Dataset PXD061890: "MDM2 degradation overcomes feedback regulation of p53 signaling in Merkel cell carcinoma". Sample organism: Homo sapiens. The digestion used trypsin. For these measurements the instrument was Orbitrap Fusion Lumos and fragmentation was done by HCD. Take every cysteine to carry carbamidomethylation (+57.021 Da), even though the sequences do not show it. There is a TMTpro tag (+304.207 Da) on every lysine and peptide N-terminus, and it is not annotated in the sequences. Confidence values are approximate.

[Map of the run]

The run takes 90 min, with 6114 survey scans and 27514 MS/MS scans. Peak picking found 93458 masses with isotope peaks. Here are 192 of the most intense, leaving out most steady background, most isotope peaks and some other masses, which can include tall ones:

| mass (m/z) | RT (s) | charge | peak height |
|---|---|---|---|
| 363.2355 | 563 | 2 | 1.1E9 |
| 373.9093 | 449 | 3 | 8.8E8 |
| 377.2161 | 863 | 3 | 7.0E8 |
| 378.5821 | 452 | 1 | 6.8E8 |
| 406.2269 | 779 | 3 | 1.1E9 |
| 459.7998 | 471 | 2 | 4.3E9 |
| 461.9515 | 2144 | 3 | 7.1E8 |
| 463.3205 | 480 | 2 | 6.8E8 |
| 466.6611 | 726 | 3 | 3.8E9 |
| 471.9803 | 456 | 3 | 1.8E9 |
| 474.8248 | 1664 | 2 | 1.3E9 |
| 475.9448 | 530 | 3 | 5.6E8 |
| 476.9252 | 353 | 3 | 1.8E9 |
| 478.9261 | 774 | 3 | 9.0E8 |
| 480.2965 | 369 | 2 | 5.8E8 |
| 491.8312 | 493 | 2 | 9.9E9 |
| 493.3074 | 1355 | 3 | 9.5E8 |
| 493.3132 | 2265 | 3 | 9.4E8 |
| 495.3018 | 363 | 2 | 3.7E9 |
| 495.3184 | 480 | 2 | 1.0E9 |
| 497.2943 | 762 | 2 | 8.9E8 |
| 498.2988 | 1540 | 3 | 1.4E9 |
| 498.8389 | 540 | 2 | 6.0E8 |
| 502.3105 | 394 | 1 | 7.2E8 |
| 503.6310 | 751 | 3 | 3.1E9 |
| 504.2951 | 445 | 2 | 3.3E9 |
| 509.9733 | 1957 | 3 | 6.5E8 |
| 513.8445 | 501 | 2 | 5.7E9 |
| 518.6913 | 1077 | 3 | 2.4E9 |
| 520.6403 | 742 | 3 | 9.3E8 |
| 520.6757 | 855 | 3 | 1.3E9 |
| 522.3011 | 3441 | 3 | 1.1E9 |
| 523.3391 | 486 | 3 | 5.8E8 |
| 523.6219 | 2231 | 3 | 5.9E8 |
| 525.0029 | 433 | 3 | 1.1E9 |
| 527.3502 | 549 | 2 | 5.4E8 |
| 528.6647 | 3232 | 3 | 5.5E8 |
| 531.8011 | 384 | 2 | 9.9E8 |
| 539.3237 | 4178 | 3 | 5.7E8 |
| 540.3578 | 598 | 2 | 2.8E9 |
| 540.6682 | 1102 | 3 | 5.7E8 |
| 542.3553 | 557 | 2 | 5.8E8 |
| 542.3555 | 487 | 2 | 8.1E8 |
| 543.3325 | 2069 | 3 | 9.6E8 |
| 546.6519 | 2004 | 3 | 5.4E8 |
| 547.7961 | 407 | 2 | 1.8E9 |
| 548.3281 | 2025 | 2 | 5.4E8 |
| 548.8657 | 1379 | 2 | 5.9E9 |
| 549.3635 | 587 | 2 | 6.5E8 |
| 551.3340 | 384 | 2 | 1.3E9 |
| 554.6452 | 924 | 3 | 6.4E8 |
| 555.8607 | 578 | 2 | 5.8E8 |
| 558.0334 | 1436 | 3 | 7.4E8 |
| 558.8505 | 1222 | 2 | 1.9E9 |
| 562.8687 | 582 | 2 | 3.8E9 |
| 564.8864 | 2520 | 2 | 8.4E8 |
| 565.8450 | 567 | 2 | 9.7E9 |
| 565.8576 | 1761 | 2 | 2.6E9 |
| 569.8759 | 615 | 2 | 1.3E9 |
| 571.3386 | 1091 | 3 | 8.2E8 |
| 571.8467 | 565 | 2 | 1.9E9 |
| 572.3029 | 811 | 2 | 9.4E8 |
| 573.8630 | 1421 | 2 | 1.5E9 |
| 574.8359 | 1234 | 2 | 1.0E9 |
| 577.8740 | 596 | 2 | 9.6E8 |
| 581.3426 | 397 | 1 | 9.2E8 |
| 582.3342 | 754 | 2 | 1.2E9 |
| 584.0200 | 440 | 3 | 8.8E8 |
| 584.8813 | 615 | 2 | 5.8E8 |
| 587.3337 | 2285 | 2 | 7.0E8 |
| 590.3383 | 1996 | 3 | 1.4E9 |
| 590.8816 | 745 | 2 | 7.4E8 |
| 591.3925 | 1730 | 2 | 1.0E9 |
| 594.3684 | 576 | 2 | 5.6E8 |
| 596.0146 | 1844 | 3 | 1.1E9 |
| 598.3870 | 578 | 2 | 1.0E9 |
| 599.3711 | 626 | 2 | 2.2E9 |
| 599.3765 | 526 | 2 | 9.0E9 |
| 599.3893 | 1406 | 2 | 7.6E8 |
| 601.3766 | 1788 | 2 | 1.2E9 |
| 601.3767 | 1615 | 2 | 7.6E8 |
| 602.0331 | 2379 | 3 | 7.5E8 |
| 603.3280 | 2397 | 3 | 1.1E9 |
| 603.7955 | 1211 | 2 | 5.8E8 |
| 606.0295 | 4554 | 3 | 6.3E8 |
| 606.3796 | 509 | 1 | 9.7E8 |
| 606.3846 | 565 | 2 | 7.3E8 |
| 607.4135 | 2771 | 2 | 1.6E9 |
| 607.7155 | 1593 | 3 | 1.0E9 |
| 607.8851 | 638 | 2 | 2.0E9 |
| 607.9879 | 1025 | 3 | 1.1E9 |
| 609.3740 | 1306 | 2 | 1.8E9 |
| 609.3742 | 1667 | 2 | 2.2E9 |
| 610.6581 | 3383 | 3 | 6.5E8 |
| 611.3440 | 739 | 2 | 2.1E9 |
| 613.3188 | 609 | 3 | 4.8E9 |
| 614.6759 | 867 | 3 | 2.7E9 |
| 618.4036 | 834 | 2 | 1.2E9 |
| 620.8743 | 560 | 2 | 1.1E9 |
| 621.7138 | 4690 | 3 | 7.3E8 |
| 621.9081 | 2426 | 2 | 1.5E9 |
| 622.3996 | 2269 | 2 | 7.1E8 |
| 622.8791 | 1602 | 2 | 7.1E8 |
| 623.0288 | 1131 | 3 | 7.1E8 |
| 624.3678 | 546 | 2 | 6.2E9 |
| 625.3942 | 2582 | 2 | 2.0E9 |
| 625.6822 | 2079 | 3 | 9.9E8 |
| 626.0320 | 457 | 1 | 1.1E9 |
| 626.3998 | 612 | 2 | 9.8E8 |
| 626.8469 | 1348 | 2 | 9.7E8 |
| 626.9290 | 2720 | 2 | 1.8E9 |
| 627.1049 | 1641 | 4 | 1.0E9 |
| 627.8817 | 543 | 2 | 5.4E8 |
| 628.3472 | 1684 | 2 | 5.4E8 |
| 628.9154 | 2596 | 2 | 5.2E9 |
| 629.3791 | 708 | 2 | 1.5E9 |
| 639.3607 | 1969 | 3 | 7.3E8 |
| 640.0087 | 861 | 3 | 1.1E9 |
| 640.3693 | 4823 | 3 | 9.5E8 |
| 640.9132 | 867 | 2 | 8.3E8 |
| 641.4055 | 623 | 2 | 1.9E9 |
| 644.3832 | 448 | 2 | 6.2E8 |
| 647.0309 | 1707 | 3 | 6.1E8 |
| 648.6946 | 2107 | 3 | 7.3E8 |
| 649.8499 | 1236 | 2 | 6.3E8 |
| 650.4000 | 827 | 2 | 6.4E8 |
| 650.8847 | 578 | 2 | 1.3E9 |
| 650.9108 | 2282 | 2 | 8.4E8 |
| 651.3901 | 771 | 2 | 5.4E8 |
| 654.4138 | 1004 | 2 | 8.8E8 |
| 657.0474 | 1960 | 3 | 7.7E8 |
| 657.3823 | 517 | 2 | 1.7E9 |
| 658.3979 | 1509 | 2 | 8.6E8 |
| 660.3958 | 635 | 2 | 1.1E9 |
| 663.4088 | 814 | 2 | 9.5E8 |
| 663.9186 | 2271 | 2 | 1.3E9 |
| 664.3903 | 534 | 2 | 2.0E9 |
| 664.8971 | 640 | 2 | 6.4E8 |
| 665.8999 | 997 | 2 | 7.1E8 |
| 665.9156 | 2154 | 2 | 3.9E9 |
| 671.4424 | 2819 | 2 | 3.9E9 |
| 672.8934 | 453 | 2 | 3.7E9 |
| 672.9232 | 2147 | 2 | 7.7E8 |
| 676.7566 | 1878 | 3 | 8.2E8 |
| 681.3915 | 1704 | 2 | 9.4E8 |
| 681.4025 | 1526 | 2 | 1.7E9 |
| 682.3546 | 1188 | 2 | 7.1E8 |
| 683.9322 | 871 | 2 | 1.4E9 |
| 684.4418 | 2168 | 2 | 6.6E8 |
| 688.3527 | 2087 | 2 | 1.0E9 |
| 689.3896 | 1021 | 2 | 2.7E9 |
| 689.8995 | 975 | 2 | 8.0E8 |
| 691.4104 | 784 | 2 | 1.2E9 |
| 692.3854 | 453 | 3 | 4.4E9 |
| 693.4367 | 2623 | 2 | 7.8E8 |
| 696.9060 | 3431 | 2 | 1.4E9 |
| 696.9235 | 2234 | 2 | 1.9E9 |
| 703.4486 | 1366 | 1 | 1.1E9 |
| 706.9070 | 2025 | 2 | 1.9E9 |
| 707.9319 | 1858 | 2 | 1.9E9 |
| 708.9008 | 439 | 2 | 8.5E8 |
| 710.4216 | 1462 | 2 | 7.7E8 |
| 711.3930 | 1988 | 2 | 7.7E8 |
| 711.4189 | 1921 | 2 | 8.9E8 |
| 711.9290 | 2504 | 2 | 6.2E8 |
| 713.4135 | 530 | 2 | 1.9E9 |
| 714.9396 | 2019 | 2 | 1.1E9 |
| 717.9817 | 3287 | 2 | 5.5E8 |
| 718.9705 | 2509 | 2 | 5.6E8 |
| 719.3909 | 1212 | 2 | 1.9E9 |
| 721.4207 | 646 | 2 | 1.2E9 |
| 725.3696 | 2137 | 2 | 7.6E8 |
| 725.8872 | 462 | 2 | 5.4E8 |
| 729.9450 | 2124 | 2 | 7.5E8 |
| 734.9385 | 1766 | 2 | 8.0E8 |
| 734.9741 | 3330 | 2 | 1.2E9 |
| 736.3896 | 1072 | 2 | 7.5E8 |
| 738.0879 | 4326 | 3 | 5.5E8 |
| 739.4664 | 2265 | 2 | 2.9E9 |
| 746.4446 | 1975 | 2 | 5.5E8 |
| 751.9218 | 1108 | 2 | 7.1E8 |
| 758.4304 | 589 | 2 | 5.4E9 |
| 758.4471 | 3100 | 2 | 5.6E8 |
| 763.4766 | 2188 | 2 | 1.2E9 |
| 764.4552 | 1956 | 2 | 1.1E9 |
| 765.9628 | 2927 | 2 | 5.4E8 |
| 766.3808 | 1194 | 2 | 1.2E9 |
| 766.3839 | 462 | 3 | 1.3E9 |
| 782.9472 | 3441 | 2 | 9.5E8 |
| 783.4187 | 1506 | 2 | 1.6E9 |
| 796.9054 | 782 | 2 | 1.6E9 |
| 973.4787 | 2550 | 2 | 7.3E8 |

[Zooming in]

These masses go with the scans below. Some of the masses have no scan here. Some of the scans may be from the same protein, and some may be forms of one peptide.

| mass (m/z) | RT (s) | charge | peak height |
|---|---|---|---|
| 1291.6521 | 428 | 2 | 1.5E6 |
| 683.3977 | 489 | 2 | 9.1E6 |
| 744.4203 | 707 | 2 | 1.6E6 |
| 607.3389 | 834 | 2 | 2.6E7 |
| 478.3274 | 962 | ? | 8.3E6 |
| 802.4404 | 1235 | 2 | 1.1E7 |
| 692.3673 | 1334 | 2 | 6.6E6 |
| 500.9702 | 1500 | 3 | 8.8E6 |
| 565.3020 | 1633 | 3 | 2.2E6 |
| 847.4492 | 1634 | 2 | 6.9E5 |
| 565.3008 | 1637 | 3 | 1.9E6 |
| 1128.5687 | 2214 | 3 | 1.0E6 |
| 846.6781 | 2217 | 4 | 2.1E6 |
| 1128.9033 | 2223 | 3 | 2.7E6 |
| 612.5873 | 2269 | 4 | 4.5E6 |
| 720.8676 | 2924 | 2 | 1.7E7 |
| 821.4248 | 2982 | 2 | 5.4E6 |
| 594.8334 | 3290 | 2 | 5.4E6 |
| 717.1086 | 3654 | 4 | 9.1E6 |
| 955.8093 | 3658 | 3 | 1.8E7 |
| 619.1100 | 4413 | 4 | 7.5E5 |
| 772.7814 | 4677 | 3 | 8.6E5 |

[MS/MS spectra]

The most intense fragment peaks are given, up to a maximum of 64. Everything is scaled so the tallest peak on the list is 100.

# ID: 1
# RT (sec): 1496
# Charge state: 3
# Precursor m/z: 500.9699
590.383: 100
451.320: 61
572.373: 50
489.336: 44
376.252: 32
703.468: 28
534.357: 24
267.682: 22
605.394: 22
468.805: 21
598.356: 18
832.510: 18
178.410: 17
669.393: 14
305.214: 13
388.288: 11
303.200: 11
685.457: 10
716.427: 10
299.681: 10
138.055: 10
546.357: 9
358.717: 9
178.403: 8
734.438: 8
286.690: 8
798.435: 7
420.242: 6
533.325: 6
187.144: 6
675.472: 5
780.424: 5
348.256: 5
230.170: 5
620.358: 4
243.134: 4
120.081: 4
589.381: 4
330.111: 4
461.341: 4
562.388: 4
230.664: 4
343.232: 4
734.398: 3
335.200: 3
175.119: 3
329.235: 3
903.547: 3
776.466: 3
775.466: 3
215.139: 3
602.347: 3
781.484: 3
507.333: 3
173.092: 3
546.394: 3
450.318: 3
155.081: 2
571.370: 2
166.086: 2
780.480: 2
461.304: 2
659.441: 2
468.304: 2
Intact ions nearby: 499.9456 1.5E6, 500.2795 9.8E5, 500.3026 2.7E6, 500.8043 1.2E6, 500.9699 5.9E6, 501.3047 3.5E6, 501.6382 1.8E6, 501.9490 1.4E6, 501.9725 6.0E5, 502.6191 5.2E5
Candidates, best first:
- IDLSVAM(+15.99)K [likely, 75%]
- IDSLVAM(+15.99)K [long shot, 15%]
The order of two neighbouring residues is in doubt.
From: Titin (TTN, Q8WZ42), if the peptide is right
Matched peaks, taking the likeliest candidate: 267.682 (y2-64^2), 299.681 (y2^2), 303.200 (y3-64^2), 305.214 (cleaved tag), 335.200 (y3^2), 451.320 (y1), 533.325 (b2), 534.357 (y2-64), 598.356 (y2), 605.394 (y3-64), 669.393 (y3), 832.510 (b5), 903.547 (b6)

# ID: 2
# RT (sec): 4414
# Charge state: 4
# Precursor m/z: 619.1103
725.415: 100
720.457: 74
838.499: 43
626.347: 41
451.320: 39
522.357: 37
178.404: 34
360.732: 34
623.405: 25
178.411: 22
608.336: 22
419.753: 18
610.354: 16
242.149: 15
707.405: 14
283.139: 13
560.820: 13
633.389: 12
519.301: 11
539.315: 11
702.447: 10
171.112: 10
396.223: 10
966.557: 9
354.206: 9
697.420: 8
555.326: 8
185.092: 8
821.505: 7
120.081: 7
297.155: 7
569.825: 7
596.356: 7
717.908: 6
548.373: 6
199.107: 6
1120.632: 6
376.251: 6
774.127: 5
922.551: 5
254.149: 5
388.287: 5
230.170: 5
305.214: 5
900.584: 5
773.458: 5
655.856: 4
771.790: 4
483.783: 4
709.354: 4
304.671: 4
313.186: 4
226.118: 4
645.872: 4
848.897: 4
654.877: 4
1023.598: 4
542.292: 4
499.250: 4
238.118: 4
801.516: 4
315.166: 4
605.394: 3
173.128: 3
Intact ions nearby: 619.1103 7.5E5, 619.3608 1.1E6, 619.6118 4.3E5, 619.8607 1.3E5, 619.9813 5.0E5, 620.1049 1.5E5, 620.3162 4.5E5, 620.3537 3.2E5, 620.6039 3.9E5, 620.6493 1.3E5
Candidates, best first:
- AYSVLQATVAAATTTPTAK [near certain, 99%]
From: Protein Smaug homolog 2 (SAMD4B, Q5PRF9)
Matched peaks: 171.112 (internal VA), 199.107 (internal TP), 242.149 (internal LQ), 305.214 (cleaved tag), 313.186 (internal LQA), 315.166 (internal AAAT), 360.732 (y4^2), 376.251 (b1), 451.320 (y1), 522.357 (y2), 539.315 (b2), 605.394 (y3-18), 608.336 (b3-18), 623.405 (y3), 626.347 (b3), 697.420 (a4), 702.447 (y4-18), 707.405 (b4-18), 720.457 (y4), 725.415 (b4), 821.505 (y5), 838.499 (b5), 922.551 (y6), 966.557 (b6), 1023.598 (y7), 1120.632 (b8-18)

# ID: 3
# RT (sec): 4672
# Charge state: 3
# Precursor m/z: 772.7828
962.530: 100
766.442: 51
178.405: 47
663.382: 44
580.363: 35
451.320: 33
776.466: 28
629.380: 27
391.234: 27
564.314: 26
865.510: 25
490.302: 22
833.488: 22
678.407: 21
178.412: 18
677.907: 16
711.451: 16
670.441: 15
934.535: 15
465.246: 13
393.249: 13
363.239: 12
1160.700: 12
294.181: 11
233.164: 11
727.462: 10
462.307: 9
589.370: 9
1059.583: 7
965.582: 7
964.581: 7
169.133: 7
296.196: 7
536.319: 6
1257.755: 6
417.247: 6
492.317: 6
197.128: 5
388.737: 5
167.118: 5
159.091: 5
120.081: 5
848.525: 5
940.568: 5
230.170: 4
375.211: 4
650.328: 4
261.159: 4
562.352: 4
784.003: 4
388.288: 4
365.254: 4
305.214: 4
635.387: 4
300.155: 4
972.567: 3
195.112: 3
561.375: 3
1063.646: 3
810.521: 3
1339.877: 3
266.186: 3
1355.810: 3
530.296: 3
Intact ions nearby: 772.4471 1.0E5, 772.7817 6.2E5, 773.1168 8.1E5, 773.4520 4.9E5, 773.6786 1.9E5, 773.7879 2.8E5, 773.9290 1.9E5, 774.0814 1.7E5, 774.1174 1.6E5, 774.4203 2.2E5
Candidates, best first:
- CVVLGEPPPVVVWEK [near certain, 99%]
From: Obscurin-like protein 1 (OBSL1, O75147)
Matched peaks: 159.091 (Imm-W), 167.118 (internal PP-28), 169.133 (internal PV-28), 195.112 (internal PP), 197.128 (internal PV), 294.181 (internal PPV), 296.196 (internal PVV), 300.155 (internal LGE), 305.214 (cleaved tag), 375.211 (y3-17^2), 391.234 (internal PPPV), 393.249 (internal PPVV), 451.320 (y1), 465.246 (b1), 490.302 (internal PPPVV), 492.317 (internal PPVVV), 536.319 (a2), 562.352 (y2-18), 564.314 (b2), 580.363 (y2), 589.370 (internal PPPVVV), 629.380 (y8^2), 635.387 (a3), 663.382 (b3), 677.907 (y9^2), 678.407 (y9^2 13C), 766.442 (y3), 776.466 (b4), 833.488 (b5), 865.510 (y4), 934.535 (a6), 962.530 (b6), 964.581 (y5), 965.582 (y5 13C), 1059.583 (b7), 1063.646 (y6), 1160.700 (y7), 1257.755 (y8)

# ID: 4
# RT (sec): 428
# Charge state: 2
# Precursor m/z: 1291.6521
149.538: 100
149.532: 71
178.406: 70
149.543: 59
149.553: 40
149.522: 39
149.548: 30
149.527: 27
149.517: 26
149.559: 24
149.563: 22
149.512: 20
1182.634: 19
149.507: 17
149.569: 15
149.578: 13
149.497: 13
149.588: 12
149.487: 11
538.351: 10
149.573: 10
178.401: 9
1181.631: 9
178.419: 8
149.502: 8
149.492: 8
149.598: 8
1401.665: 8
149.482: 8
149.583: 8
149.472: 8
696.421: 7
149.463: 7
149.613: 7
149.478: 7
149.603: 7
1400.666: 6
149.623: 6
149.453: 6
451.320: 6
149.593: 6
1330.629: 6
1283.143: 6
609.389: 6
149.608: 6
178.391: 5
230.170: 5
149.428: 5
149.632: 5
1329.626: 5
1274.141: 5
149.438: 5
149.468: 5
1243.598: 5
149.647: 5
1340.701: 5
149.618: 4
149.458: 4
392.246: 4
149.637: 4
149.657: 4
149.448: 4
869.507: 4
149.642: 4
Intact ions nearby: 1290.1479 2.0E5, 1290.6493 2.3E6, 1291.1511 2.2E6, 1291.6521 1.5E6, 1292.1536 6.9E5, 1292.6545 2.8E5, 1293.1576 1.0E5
Candidates, best first:
- SSQGSSSSTQSAPSETASASK at M+2 [very likely, 85%]
From: MYND-type zinc finger-containing chromatin reader ZMYND8 (ZMYND8, Q9ULU4)
Matched peaks: 392.246 (b1), 451.320 (y1), 538.351 (y2), 609.389 (y3), 696.421 (y4), 1181.631 (y9), 1182.634 (y9 13C)

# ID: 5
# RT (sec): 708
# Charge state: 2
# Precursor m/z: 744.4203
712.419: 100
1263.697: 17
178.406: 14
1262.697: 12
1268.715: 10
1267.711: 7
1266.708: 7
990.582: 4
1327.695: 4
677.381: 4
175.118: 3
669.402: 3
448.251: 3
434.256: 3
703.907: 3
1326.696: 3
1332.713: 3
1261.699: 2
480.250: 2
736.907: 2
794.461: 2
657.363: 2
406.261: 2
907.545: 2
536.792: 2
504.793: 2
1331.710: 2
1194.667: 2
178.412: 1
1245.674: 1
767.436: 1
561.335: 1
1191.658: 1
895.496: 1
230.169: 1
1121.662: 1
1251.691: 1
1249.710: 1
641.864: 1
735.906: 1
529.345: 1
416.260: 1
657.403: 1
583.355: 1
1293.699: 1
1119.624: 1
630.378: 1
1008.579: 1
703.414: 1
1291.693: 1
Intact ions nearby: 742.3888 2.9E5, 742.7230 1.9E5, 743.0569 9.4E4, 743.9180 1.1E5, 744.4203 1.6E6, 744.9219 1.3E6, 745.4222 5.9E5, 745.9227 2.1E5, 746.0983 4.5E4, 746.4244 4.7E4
Candidates, best first:
- EM(+15.99)LHQIIQR [very likely, 90%]
From: Tumor necrosis factor alpha-induced protein 8 (TNFAIP8, O95379)
Matched peaks: 175.118 (y1), 406.261 (a1), 416.260 (y3), 434.256 (b1), 480.250 (b5^2), 529.345 (y4), 536.792 (b6^2), 630.378 (b3-64), 657.363 (b8^2), 657.403 (y5), 712.419 (prec-64^2), 735.906 (prec-17^2), 767.436 (b4-64), 794.461 (y6), 895.496 (b5-64), 907.545 (y7), 990.582 (y8-64), 1008.579 (b6-64), 1121.662 (b7-64)

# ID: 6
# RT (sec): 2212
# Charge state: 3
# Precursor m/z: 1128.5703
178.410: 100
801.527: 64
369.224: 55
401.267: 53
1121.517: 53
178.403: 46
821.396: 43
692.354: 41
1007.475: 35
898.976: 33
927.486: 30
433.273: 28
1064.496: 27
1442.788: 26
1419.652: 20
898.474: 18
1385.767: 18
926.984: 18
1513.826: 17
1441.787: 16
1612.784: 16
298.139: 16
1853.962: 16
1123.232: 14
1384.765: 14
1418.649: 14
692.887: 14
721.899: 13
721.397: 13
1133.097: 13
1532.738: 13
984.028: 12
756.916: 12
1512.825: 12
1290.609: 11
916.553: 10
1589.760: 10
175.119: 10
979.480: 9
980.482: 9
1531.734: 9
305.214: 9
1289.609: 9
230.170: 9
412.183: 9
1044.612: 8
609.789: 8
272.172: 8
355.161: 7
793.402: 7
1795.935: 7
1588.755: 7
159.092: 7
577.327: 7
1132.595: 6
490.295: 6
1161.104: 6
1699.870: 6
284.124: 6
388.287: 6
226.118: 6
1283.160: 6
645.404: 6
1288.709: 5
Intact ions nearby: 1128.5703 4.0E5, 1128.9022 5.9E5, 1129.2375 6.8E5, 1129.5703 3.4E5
Candidates, best first:
- QGSDEWGGPAELGPGEAGPGWQDKPPR [near certain, 99%]
From: Protein Smaug homolog 2 (SAMD4B, Q5PRF9)
Matched peaks: 159.092 (Imm-W), 175.119 (y1), 226.118 (internal GPA), 272.172 (y2), 284.124 (internal PGE), 298.139 (internal PAE), 305.214 (cleaved tag), 355.161 (internal GPAE), 369.224 (y3), 401.267 (y4^2), 412.183 (internal PGEAG), 433.273 (b1), 490.295 (b2), 577.327 (b3), 692.354 (b4), 692.887 (y9^2), 721.397 (y10^2), 721.899 (y10^2 13C), 756.916 (y11^2), 793.402 (a5), 801.527 (y4), 821.396 (b5), 898.474 (y14^2), 898.976 (y14^2 13C), 916.553 (y5), 926.984 (y15^2), 927.486 (y15^2 13C), 979.480 (a6), 980.482 (a6 13C), 1007.475 (b6), 1044.612 (y6), 1064.496 (b7), 1121.517 (b8), 1289.609 (b10), 1290.609 (b10 13C), 1384.765 (y9), 1385.767 (y9 13C), 1418.649 (b11), 1419.652 (b11 13C), 1441.787 (y10), 1442.788 (y10 13C), 1512.825 (y11), 1513.826 (y11 13C), 1531.734 (b12), 1532.738 (b12 13C), 1588.755 (b13), 1589.760 (b13 13C), 1795.935 (y14)

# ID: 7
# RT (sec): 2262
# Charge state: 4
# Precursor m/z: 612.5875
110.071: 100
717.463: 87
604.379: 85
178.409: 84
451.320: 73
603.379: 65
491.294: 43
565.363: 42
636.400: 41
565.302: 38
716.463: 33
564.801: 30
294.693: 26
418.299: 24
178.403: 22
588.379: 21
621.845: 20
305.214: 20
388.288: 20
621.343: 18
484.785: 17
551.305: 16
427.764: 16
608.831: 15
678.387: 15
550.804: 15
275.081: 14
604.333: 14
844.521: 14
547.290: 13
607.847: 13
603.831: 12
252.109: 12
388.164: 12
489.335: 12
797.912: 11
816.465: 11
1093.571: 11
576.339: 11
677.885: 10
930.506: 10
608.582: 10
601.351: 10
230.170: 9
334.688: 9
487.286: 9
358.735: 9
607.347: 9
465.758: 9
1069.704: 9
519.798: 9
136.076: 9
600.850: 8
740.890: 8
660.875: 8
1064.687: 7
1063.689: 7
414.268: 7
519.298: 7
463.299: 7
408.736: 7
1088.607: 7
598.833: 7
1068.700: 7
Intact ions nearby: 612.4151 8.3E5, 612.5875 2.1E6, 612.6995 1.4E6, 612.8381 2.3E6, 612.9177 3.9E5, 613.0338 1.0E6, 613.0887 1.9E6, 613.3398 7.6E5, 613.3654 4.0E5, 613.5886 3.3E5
Candidates, best first:
- WILHNCIIYNGGNHK [near certain, 99%]
From: MYND-type zinc finger-containing chromatin reader ZMYND8 (ZMYND8, Q9ULU4)
Matched peaks: 110.071 (Imm-H), 136.076 (Imm-Y), 252.109 (internal HN), 275.081 (internal NC), 294.693 (y2^2), 305.214 (cleaved tag), 388.164 (internal NCI), 408.736 (y5^2), 427.764 (b4^2), 451.320 (y1), 463.299 (a1), 465.758 (y6^2), 484.785 (b5^2), 491.294 (b1), 547.290 (y7^2), 564.801 (b6^2), 565.302 (b6^2 13C), 588.379 (y2), 603.831 (y8^2), 604.333 (y8^2 13C), 604.379 (b2), 621.343 (b7^2), 621.845 (b7^2 13C), 677.885 (b8^2), 678.387 (b8^2 13C), 717.463 (b3), 816.465 (y5), 930.506 (y6), 1093.571 (y7)

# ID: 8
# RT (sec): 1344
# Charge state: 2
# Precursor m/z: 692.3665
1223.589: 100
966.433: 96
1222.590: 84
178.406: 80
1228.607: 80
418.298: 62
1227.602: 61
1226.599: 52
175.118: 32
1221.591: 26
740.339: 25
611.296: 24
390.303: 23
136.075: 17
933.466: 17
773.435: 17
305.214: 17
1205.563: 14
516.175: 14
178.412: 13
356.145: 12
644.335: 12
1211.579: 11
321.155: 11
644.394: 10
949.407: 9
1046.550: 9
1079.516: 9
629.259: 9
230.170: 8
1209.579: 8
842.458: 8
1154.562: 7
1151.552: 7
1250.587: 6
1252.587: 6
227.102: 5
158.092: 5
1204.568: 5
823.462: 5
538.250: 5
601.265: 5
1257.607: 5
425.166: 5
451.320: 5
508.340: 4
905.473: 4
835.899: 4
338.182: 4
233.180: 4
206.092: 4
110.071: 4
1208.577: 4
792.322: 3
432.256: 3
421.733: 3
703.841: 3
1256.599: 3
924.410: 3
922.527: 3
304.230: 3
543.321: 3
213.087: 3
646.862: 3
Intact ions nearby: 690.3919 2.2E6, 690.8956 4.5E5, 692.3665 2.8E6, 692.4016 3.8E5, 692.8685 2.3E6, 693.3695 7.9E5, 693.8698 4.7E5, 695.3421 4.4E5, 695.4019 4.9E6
Candidates, best first:
- LPEECIYR [near certain, 99%]
From: Mediator of RNA polymerase II transcription subunit 13 (MED13, Q9UHV7)
Matched peaks: 136.075 (Imm-Y), 158.092 (y1-17), 175.118 (y1), 305.214 (cleaved tag), 321.155 (y2-17), 338.182 (y2), 356.145 (internal PEE), 390.303 (a1), 418.298 (b1), 516.175 (internal PEEC), 611.296 (y4), 629.259 (internal PEECI), 644.394 (b3), 740.339 (y5), 773.435 (b4), 792.322 (internal PEECIY), 905.473 (a5), 933.466 (b5), 949.407 (y7-17), 966.433 (y7), 1046.550 (b6)

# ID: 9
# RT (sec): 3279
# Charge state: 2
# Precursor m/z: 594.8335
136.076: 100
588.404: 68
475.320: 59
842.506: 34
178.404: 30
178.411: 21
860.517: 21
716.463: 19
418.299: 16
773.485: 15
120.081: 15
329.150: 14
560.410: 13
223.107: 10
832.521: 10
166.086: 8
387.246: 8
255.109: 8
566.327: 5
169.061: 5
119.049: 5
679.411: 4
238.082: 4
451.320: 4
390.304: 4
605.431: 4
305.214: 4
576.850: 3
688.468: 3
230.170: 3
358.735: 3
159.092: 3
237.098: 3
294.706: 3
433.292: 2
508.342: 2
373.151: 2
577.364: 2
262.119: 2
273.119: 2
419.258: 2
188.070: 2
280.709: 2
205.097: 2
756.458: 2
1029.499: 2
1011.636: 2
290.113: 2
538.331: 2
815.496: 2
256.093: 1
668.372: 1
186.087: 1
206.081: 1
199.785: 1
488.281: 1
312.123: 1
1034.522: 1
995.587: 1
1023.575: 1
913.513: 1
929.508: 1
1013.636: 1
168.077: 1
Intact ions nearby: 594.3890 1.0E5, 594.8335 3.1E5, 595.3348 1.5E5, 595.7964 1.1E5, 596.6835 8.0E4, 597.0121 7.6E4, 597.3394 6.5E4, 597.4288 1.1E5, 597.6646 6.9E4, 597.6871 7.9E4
Candidates, best first:
- LGIQGSYF [near certain, 99%]
From: Methionine aminopeptidase 1 (METAP1, P53582)
Matched peaks: 120.081 (Imm-F), 136.076 (Imm-Y), 166.086 (y1), 186.087 (internal QG), 255.109 (internal QGS-18), 273.119 (internal QGS), 305.214 (cleaved tag), 329.150 (y2), 390.304 (a1), 418.299 (b1), 475.320 (b2), 560.410 (a3), 588.404 (b3), 688.468 (a4), 716.463 (b4), 756.458 (b5-17), 773.485 (b5), 832.521 (a6), 842.506 (b6-18), 860.517 (b6), 995.587 (a7), 1023.575 (b7)

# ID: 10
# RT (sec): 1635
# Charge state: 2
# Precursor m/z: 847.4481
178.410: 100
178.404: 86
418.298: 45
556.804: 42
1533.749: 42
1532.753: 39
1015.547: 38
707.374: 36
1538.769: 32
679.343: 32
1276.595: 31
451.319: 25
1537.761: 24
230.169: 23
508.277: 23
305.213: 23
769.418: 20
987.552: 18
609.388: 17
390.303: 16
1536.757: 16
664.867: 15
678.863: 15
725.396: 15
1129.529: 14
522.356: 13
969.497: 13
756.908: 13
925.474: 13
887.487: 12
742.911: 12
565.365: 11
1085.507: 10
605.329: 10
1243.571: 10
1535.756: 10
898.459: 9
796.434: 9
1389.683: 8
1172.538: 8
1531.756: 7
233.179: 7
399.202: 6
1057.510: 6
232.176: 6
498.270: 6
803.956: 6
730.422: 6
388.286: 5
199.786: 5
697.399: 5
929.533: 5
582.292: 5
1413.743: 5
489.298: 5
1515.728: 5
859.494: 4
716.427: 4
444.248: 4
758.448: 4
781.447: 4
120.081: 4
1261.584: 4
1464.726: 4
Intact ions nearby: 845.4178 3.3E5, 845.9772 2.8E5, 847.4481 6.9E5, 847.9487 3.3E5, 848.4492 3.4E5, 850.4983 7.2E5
Candidates, best first:
- IFCAECSAK [near certain, 99%]
From: Early endosome antigen 1 (EEA1, Q15075)
Matched peaks: 120.081 (Imm-F), 305.213 (cleaved tag), 390.303 (a1), 418.298 (b1), 451.319 (y1), 522.356 (y2), 565.365 (b2), 609.388 (y3), 697.399 (a3), 725.396 (b3), 769.418 (y4), 796.434 (b4), 898.459 (y5), 925.474 (b5), 969.497 (y6), 1057.510 (a6), 1085.507 (b6), 1129.529 (y7), 1172.538 (b7), 1243.571 (b8), 1276.595 (y8)

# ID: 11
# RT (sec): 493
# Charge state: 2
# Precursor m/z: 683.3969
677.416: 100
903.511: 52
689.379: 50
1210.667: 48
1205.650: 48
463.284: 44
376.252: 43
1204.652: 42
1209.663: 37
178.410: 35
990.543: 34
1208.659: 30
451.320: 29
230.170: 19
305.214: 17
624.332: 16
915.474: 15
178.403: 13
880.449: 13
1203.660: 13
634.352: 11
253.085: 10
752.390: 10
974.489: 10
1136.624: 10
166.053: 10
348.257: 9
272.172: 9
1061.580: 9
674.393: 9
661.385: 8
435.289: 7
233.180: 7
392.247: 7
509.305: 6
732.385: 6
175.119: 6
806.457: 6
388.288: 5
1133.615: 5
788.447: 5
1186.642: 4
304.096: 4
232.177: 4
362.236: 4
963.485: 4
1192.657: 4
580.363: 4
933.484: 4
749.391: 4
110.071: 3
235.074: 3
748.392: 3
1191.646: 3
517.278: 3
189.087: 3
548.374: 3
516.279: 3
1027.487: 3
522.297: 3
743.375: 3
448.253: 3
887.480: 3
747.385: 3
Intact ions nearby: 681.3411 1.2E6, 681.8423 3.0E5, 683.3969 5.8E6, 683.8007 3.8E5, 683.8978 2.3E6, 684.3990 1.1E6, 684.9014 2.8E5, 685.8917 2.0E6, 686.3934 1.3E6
Candidates, best first:
- ASPEPEK [near certain, 99%]
From: MYND-type zinc finger-containing chromatin reader ZMYND8 (ZMYND8, Q9ULU4)
Matched peaks: 305.214 (cleaved tag), 348.257 (a1), 376.252 (b1), 435.289 (a2), 451.320 (y1), 463.284 (b2), 580.363 (y2), 661.385 (a4), 674.393 (prec-18^2), 677.416 (y3), 689.379 (b4), 788.447 (y4-18), 806.457 (y4), 887.480 (a6), 903.511 (y5), 915.474 (b6), 990.543 (y6)

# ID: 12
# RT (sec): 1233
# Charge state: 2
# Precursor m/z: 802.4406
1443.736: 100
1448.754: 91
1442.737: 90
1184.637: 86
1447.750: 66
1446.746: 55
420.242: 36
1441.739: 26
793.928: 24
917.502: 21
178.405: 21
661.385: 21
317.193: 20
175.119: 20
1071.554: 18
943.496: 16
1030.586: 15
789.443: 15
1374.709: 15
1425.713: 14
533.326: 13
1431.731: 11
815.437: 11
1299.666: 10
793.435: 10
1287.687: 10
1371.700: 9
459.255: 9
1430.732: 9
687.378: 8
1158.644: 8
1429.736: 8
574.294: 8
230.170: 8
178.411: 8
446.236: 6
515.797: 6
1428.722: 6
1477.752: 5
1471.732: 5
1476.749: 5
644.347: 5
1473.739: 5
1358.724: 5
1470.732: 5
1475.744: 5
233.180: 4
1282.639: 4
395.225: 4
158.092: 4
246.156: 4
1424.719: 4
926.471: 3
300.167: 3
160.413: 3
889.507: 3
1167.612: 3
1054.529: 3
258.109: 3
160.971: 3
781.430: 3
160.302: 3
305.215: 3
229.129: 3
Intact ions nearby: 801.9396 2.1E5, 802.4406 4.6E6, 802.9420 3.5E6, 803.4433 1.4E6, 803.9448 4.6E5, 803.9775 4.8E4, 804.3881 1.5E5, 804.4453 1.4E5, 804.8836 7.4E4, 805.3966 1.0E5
Candidates, best first:
- DLQQQLQEAAR [near certain, 99%]
From: Ankyrin repeat domain-containing protein 24 (ANKRD24, Q8TF21)
Matched peaks: 158.092 (y1-17), 175.119 (y1), 229.129 (y2-17), 246.156 (y2), 300.167 (y3-17), 305.215 (cleaved tag), 317.193 (y3), 420.242 (b1), 446.236 (y4), 533.326 (b2), 574.294 (y5), 661.385 (b3), 687.378 (y6), 789.443 (b4), 793.435 (prec-18^2), 793.928 (prec-17^2), 815.437 (y7), 889.507 (a5), 917.502 (b5), 926.471 (y8-17), 943.496 (y8), 1030.586 (b6), 1054.529 (y9-17), 1071.554 (y9), 1158.644 (b7), 1167.612 (y10-17), 1184.637 (y10), 1287.687 (b8), 1358.724 (b9)

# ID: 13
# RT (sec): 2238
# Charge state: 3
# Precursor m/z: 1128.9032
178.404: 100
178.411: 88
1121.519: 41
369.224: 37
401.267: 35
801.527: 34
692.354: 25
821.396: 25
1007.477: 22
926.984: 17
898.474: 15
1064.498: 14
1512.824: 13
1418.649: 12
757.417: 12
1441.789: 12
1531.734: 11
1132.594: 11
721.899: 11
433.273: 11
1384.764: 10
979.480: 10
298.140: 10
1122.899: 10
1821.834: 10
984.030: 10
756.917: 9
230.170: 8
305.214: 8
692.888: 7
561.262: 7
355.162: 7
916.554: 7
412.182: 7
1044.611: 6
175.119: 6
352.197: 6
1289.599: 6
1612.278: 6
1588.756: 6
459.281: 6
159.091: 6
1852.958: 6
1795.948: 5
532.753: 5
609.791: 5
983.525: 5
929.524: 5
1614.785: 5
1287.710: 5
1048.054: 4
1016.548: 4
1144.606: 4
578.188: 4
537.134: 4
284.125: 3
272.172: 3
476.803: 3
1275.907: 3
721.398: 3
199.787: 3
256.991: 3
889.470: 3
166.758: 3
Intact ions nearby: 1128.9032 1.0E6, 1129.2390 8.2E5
Candidates, best first:
- QGSDEWGGPAELGPGEAGPGWQDKPPR at M+1 [near certain, 99%]
From: Protein Smaug homolog 2 (SAMD4B, Q5PRF9)
Matched peaks: 159.091 (Imm-W), 175.119 (y1), 272.172 (y2), 284.125 (internal PGE), 298.140 (internal PAE), 305.214 (cleaved tag), 352.197 (y3-17), 355.162 (internal GPAE), 369.224 (y3), 401.267 (y4^2), 412.182 (internal PGEAG), 433.273 (b1), 692.354 (b4), 692.888 (y9^2), 721.398 (y10^2), 721.899 (y10^2 13C), 756.917 (y11^2), 757.417 (y11^2 13C), 801.527 (y4), 821.396 (b5), 889.470 (y14-18^2), 898.474 (y14^2), 916.554 (y5), 926.984 (y15^2), 979.480 (a6), 983.525 (y16^2), 984.030 (y16^2 13C), 1007.477 (b6), 1016.548 (internal PGWQDK), 1044.611 (y6), 1048.054 (y17^2), 1064.498 (b7), 1121.519 (b8), 1122.899 (prec-17^3), 1287.710 (y8), 1289.599 (b10), 1384.764 (y9), 1418.649 (b11), 1441.789 (y10), 1512.824 (y11), 1531.734 (b12), 1588.756 (b13), 1795.948 (y14), 1852.958 (y15)

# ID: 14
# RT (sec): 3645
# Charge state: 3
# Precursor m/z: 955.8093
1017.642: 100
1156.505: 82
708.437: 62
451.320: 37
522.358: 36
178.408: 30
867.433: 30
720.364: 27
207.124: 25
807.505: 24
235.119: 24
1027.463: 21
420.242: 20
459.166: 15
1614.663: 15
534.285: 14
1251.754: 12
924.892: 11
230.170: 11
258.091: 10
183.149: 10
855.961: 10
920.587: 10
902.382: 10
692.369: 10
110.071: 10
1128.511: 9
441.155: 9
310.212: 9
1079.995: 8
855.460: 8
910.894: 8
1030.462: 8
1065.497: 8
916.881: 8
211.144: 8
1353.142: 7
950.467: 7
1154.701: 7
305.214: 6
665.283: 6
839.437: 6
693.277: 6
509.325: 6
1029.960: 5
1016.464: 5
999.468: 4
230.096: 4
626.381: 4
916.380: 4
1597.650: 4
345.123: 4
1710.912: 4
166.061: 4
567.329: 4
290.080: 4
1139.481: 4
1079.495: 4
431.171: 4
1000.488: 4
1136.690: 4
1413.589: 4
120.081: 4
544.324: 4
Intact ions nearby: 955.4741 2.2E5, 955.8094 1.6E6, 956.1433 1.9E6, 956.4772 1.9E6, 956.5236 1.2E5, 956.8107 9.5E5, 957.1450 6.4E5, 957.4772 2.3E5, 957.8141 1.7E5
Candidates, best first:
- DNWFCEPCSNPHPLVWAK [near certain, 99%]
From: MYND-type zinc finger-containing chromatin reader ZMYND8 (ZMYND8, Q9ULU4)
Matched peaks: 110.071 (Imm-H), 120.081 (Imm-F), 183.149 (internal PL-28), 207.124 (internal PH-28), 211.144 (internal PL), 230.096 (internal PC-28), 235.119 (internal PH), 258.091 (internal PC), 290.080 (internal CE), 305.214 (cleaved tag), 310.212 (internal PLV), 345.123 (internal PCS), 420.242 (b1), 451.320 (y1), 459.166 (internal PCSN), 509.325 (y6^2), 522.358 (y2), 534.285 (b2), 544.324 (internal PHPLV), 567.329 (internal PLVWA), 626.381 (y8^2), 692.369 (a3), 693.277 (internal PCSNPH), 708.437 (y3), 720.364 (b3), 807.505 (y4), 839.437 (a4), 855.460 (y12^2), 855.961 (y12^2 13C), 867.433 (b4), 916.380 (b12-17^2), 916.881 (b12-17^2 13C), 920.587 (y5), 924.892 (b12^2), 999.468 (a5), 1017.642 (y6), 1027.463 (b5), 1029.960 (b14^2), 1030.462 (b14^2 13C), 1079.495 (b15^2), 1079.995 (b15^2 13C), 1128.511 (a6), 1139.481 (b6-17), 1154.701 (y7), 1156.505 (b6), 1251.754 (y8), 1413.589 (b8), 1597.650 (b10-17), 1614.663 (b10)

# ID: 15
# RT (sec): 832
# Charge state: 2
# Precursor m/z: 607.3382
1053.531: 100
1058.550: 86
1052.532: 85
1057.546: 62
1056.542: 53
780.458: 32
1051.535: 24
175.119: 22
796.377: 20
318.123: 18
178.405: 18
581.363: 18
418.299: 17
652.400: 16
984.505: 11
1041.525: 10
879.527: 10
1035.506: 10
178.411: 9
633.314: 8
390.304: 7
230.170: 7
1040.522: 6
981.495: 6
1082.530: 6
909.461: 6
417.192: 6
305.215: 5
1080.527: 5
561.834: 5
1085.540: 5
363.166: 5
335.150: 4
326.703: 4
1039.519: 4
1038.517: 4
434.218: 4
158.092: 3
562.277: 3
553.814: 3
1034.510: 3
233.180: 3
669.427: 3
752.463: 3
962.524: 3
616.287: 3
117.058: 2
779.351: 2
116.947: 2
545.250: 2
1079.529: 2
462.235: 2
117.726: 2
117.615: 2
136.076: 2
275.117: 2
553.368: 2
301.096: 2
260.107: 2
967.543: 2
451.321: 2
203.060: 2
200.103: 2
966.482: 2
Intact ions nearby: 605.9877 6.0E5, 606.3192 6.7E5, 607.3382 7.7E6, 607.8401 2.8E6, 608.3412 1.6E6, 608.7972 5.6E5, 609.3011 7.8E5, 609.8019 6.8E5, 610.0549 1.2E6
Candidates, best first:
- LYAQVCR [near certain, 99%]
From: Mediator of RNA polymerase II transcription subunit 13 (MED13, Q9UHV7) (or a close relative)
Matched peaks: 136.076 (Imm-Y), 158.092 (y1-17), 175.119 (y1), 305.215 (cleaved tag), 318.123 (y2-17), 335.150 (y2), 363.166 (internal YAQ), 390.304 (a1), 417.192 (y3-17), 418.299 (b1), 434.218 (y3), 462.235 (internal YAQV), 545.250 (y4-17), 553.368 (a2), 562.277 (y4), 581.363 (b2), 616.287 (y5-17), 633.314 (y5), 652.400 (b3), 752.463 (a4), 779.351 (y6-17), 780.458 (b4), 796.377 (y6), 879.527 (b5)

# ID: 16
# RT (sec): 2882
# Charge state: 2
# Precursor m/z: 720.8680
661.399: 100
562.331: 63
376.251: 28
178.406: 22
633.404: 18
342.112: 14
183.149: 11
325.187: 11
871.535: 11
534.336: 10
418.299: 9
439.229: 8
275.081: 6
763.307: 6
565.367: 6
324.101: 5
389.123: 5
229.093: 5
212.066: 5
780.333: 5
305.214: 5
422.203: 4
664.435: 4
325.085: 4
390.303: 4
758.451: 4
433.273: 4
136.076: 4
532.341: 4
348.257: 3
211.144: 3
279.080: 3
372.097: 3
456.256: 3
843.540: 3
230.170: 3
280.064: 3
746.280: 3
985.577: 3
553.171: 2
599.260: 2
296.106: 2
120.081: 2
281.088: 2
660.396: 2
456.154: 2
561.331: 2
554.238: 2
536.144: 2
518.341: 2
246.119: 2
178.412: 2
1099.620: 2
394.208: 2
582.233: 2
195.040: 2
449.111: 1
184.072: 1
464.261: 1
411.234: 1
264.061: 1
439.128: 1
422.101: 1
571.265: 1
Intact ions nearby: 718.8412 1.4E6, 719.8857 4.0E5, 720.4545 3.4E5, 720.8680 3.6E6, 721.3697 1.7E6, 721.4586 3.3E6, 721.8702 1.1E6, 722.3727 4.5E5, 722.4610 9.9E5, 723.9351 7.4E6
Candidates, best first:
- AWVPINNCY [near certain, 99%]
From: MYND-type zinc finger-containing chromatin reader ZMYND8 (ZMYND8, Q9ULU4)
Matched peaks: 136.076 (Imm-Y), 183.149 (internal PI-28), 211.144 (internal PI), 229.093 (internal NN), 275.081 (internal NC), 305.214 (cleaved tag), 324.101 (y2-18), 325.187 (internal PIN), 342.112 (y2), 348.257 (a1), 376.251 (b1), 389.123 (internal NNC), 439.128 (y3-17), 439.229 (internal PINN), 456.154 (y3), 534.336 (a2), 553.171 (y4-17), 562.331 (b2), 599.260 (internal PINNC), 633.404 (a3), 661.399 (b3), 758.451 (b4), 763.307 (y6-17), 780.333 (y6), 843.540 (a5), 871.535 (b5), 985.577 (b6), 1099.620 (b7)

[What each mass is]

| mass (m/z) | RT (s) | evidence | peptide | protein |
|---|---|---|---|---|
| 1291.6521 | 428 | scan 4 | SSQGSSSSTQSAPSETASASK at M+2 | ZMYND8 |
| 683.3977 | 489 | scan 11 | ASPEPEK | ZMYND8 |
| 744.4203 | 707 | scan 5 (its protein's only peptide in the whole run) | EM(+15.99)LHQIIQR | TNFAIP8 (rests on one peptide) |
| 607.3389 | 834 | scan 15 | LYAQVCR | MED13 (or a close relative) |
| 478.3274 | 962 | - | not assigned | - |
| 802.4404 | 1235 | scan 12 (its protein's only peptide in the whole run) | DLQQQLQEAAR | ANKRD24 (rests on one peptide) |
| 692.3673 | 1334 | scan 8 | LPEECIYR | MED13 |
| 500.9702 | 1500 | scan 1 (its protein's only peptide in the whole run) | IDLSVAM(+15.99)K (uncertain) | TTN, if the peptide is right (rests on one peptide) |
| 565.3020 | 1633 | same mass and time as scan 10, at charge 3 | IFCAECSAK | EEA1 |
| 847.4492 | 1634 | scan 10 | IFCAECSAK | EEA1 |
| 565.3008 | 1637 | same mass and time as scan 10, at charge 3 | IFCAECSAK | EEA1 |
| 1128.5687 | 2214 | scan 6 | QGSDEWGGPAELGPGEAGPGWQDKPPR | SAMD4B |
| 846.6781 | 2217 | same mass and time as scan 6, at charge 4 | QGSDEWGGPAELGPGEAGPGWQDKPPR | SAMD4B |
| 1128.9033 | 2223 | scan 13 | QGSDEWGGPAELGPGEAGPGWQDKPPR at M+1 | SAMD4B |
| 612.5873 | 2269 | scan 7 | WILHNCIIYNGGNHK | ZMYND8 |
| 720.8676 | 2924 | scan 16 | AWVPINNCY | ZMYND8 |
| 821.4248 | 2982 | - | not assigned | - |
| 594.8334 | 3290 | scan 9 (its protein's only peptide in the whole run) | LGIQGSYF | METAP1 (rests on one peptide) |
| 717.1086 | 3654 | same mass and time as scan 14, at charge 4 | DNWFCEPCSNPHPLVWAK | ZMYND8 |
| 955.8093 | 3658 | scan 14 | DNWFCEPCSNPHPLVWAK | ZMYND8 |
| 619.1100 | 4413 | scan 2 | AYSVLQATVAAATTTPTAK | SAMD4B |
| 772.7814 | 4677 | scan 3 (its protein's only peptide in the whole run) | CVVLGEPPPVVVWEK | OBSL1 (rests on one peptide) |

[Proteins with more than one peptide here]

- Scans 2, 6 and 13: 2 peptides of Protein Smaug homolog 2 (SAMD4B, Q5PRF9). These scans cover residues 170-196 and 393-411 of its 694 residues.
- Scans 4, 7, 11, 14 and 16: 5 peptides of MYND-type zinc finger-containing chromatin reader ZMYND8 (ZMYND8, Q9ULU4). These scans cover residues 219-233, 267-284, 314-322, 667-673 and 1085-1105 of its 1186 residues.
- Scans 8 and 15: 2 peptides of Mediator of RNA polymerase II transcription subunit 13 (MED13, Q9UHV7). These scans cover residues 933-940 and 1451-1457 of its 2174 residues. 1 of the peptides could also come from a close relative.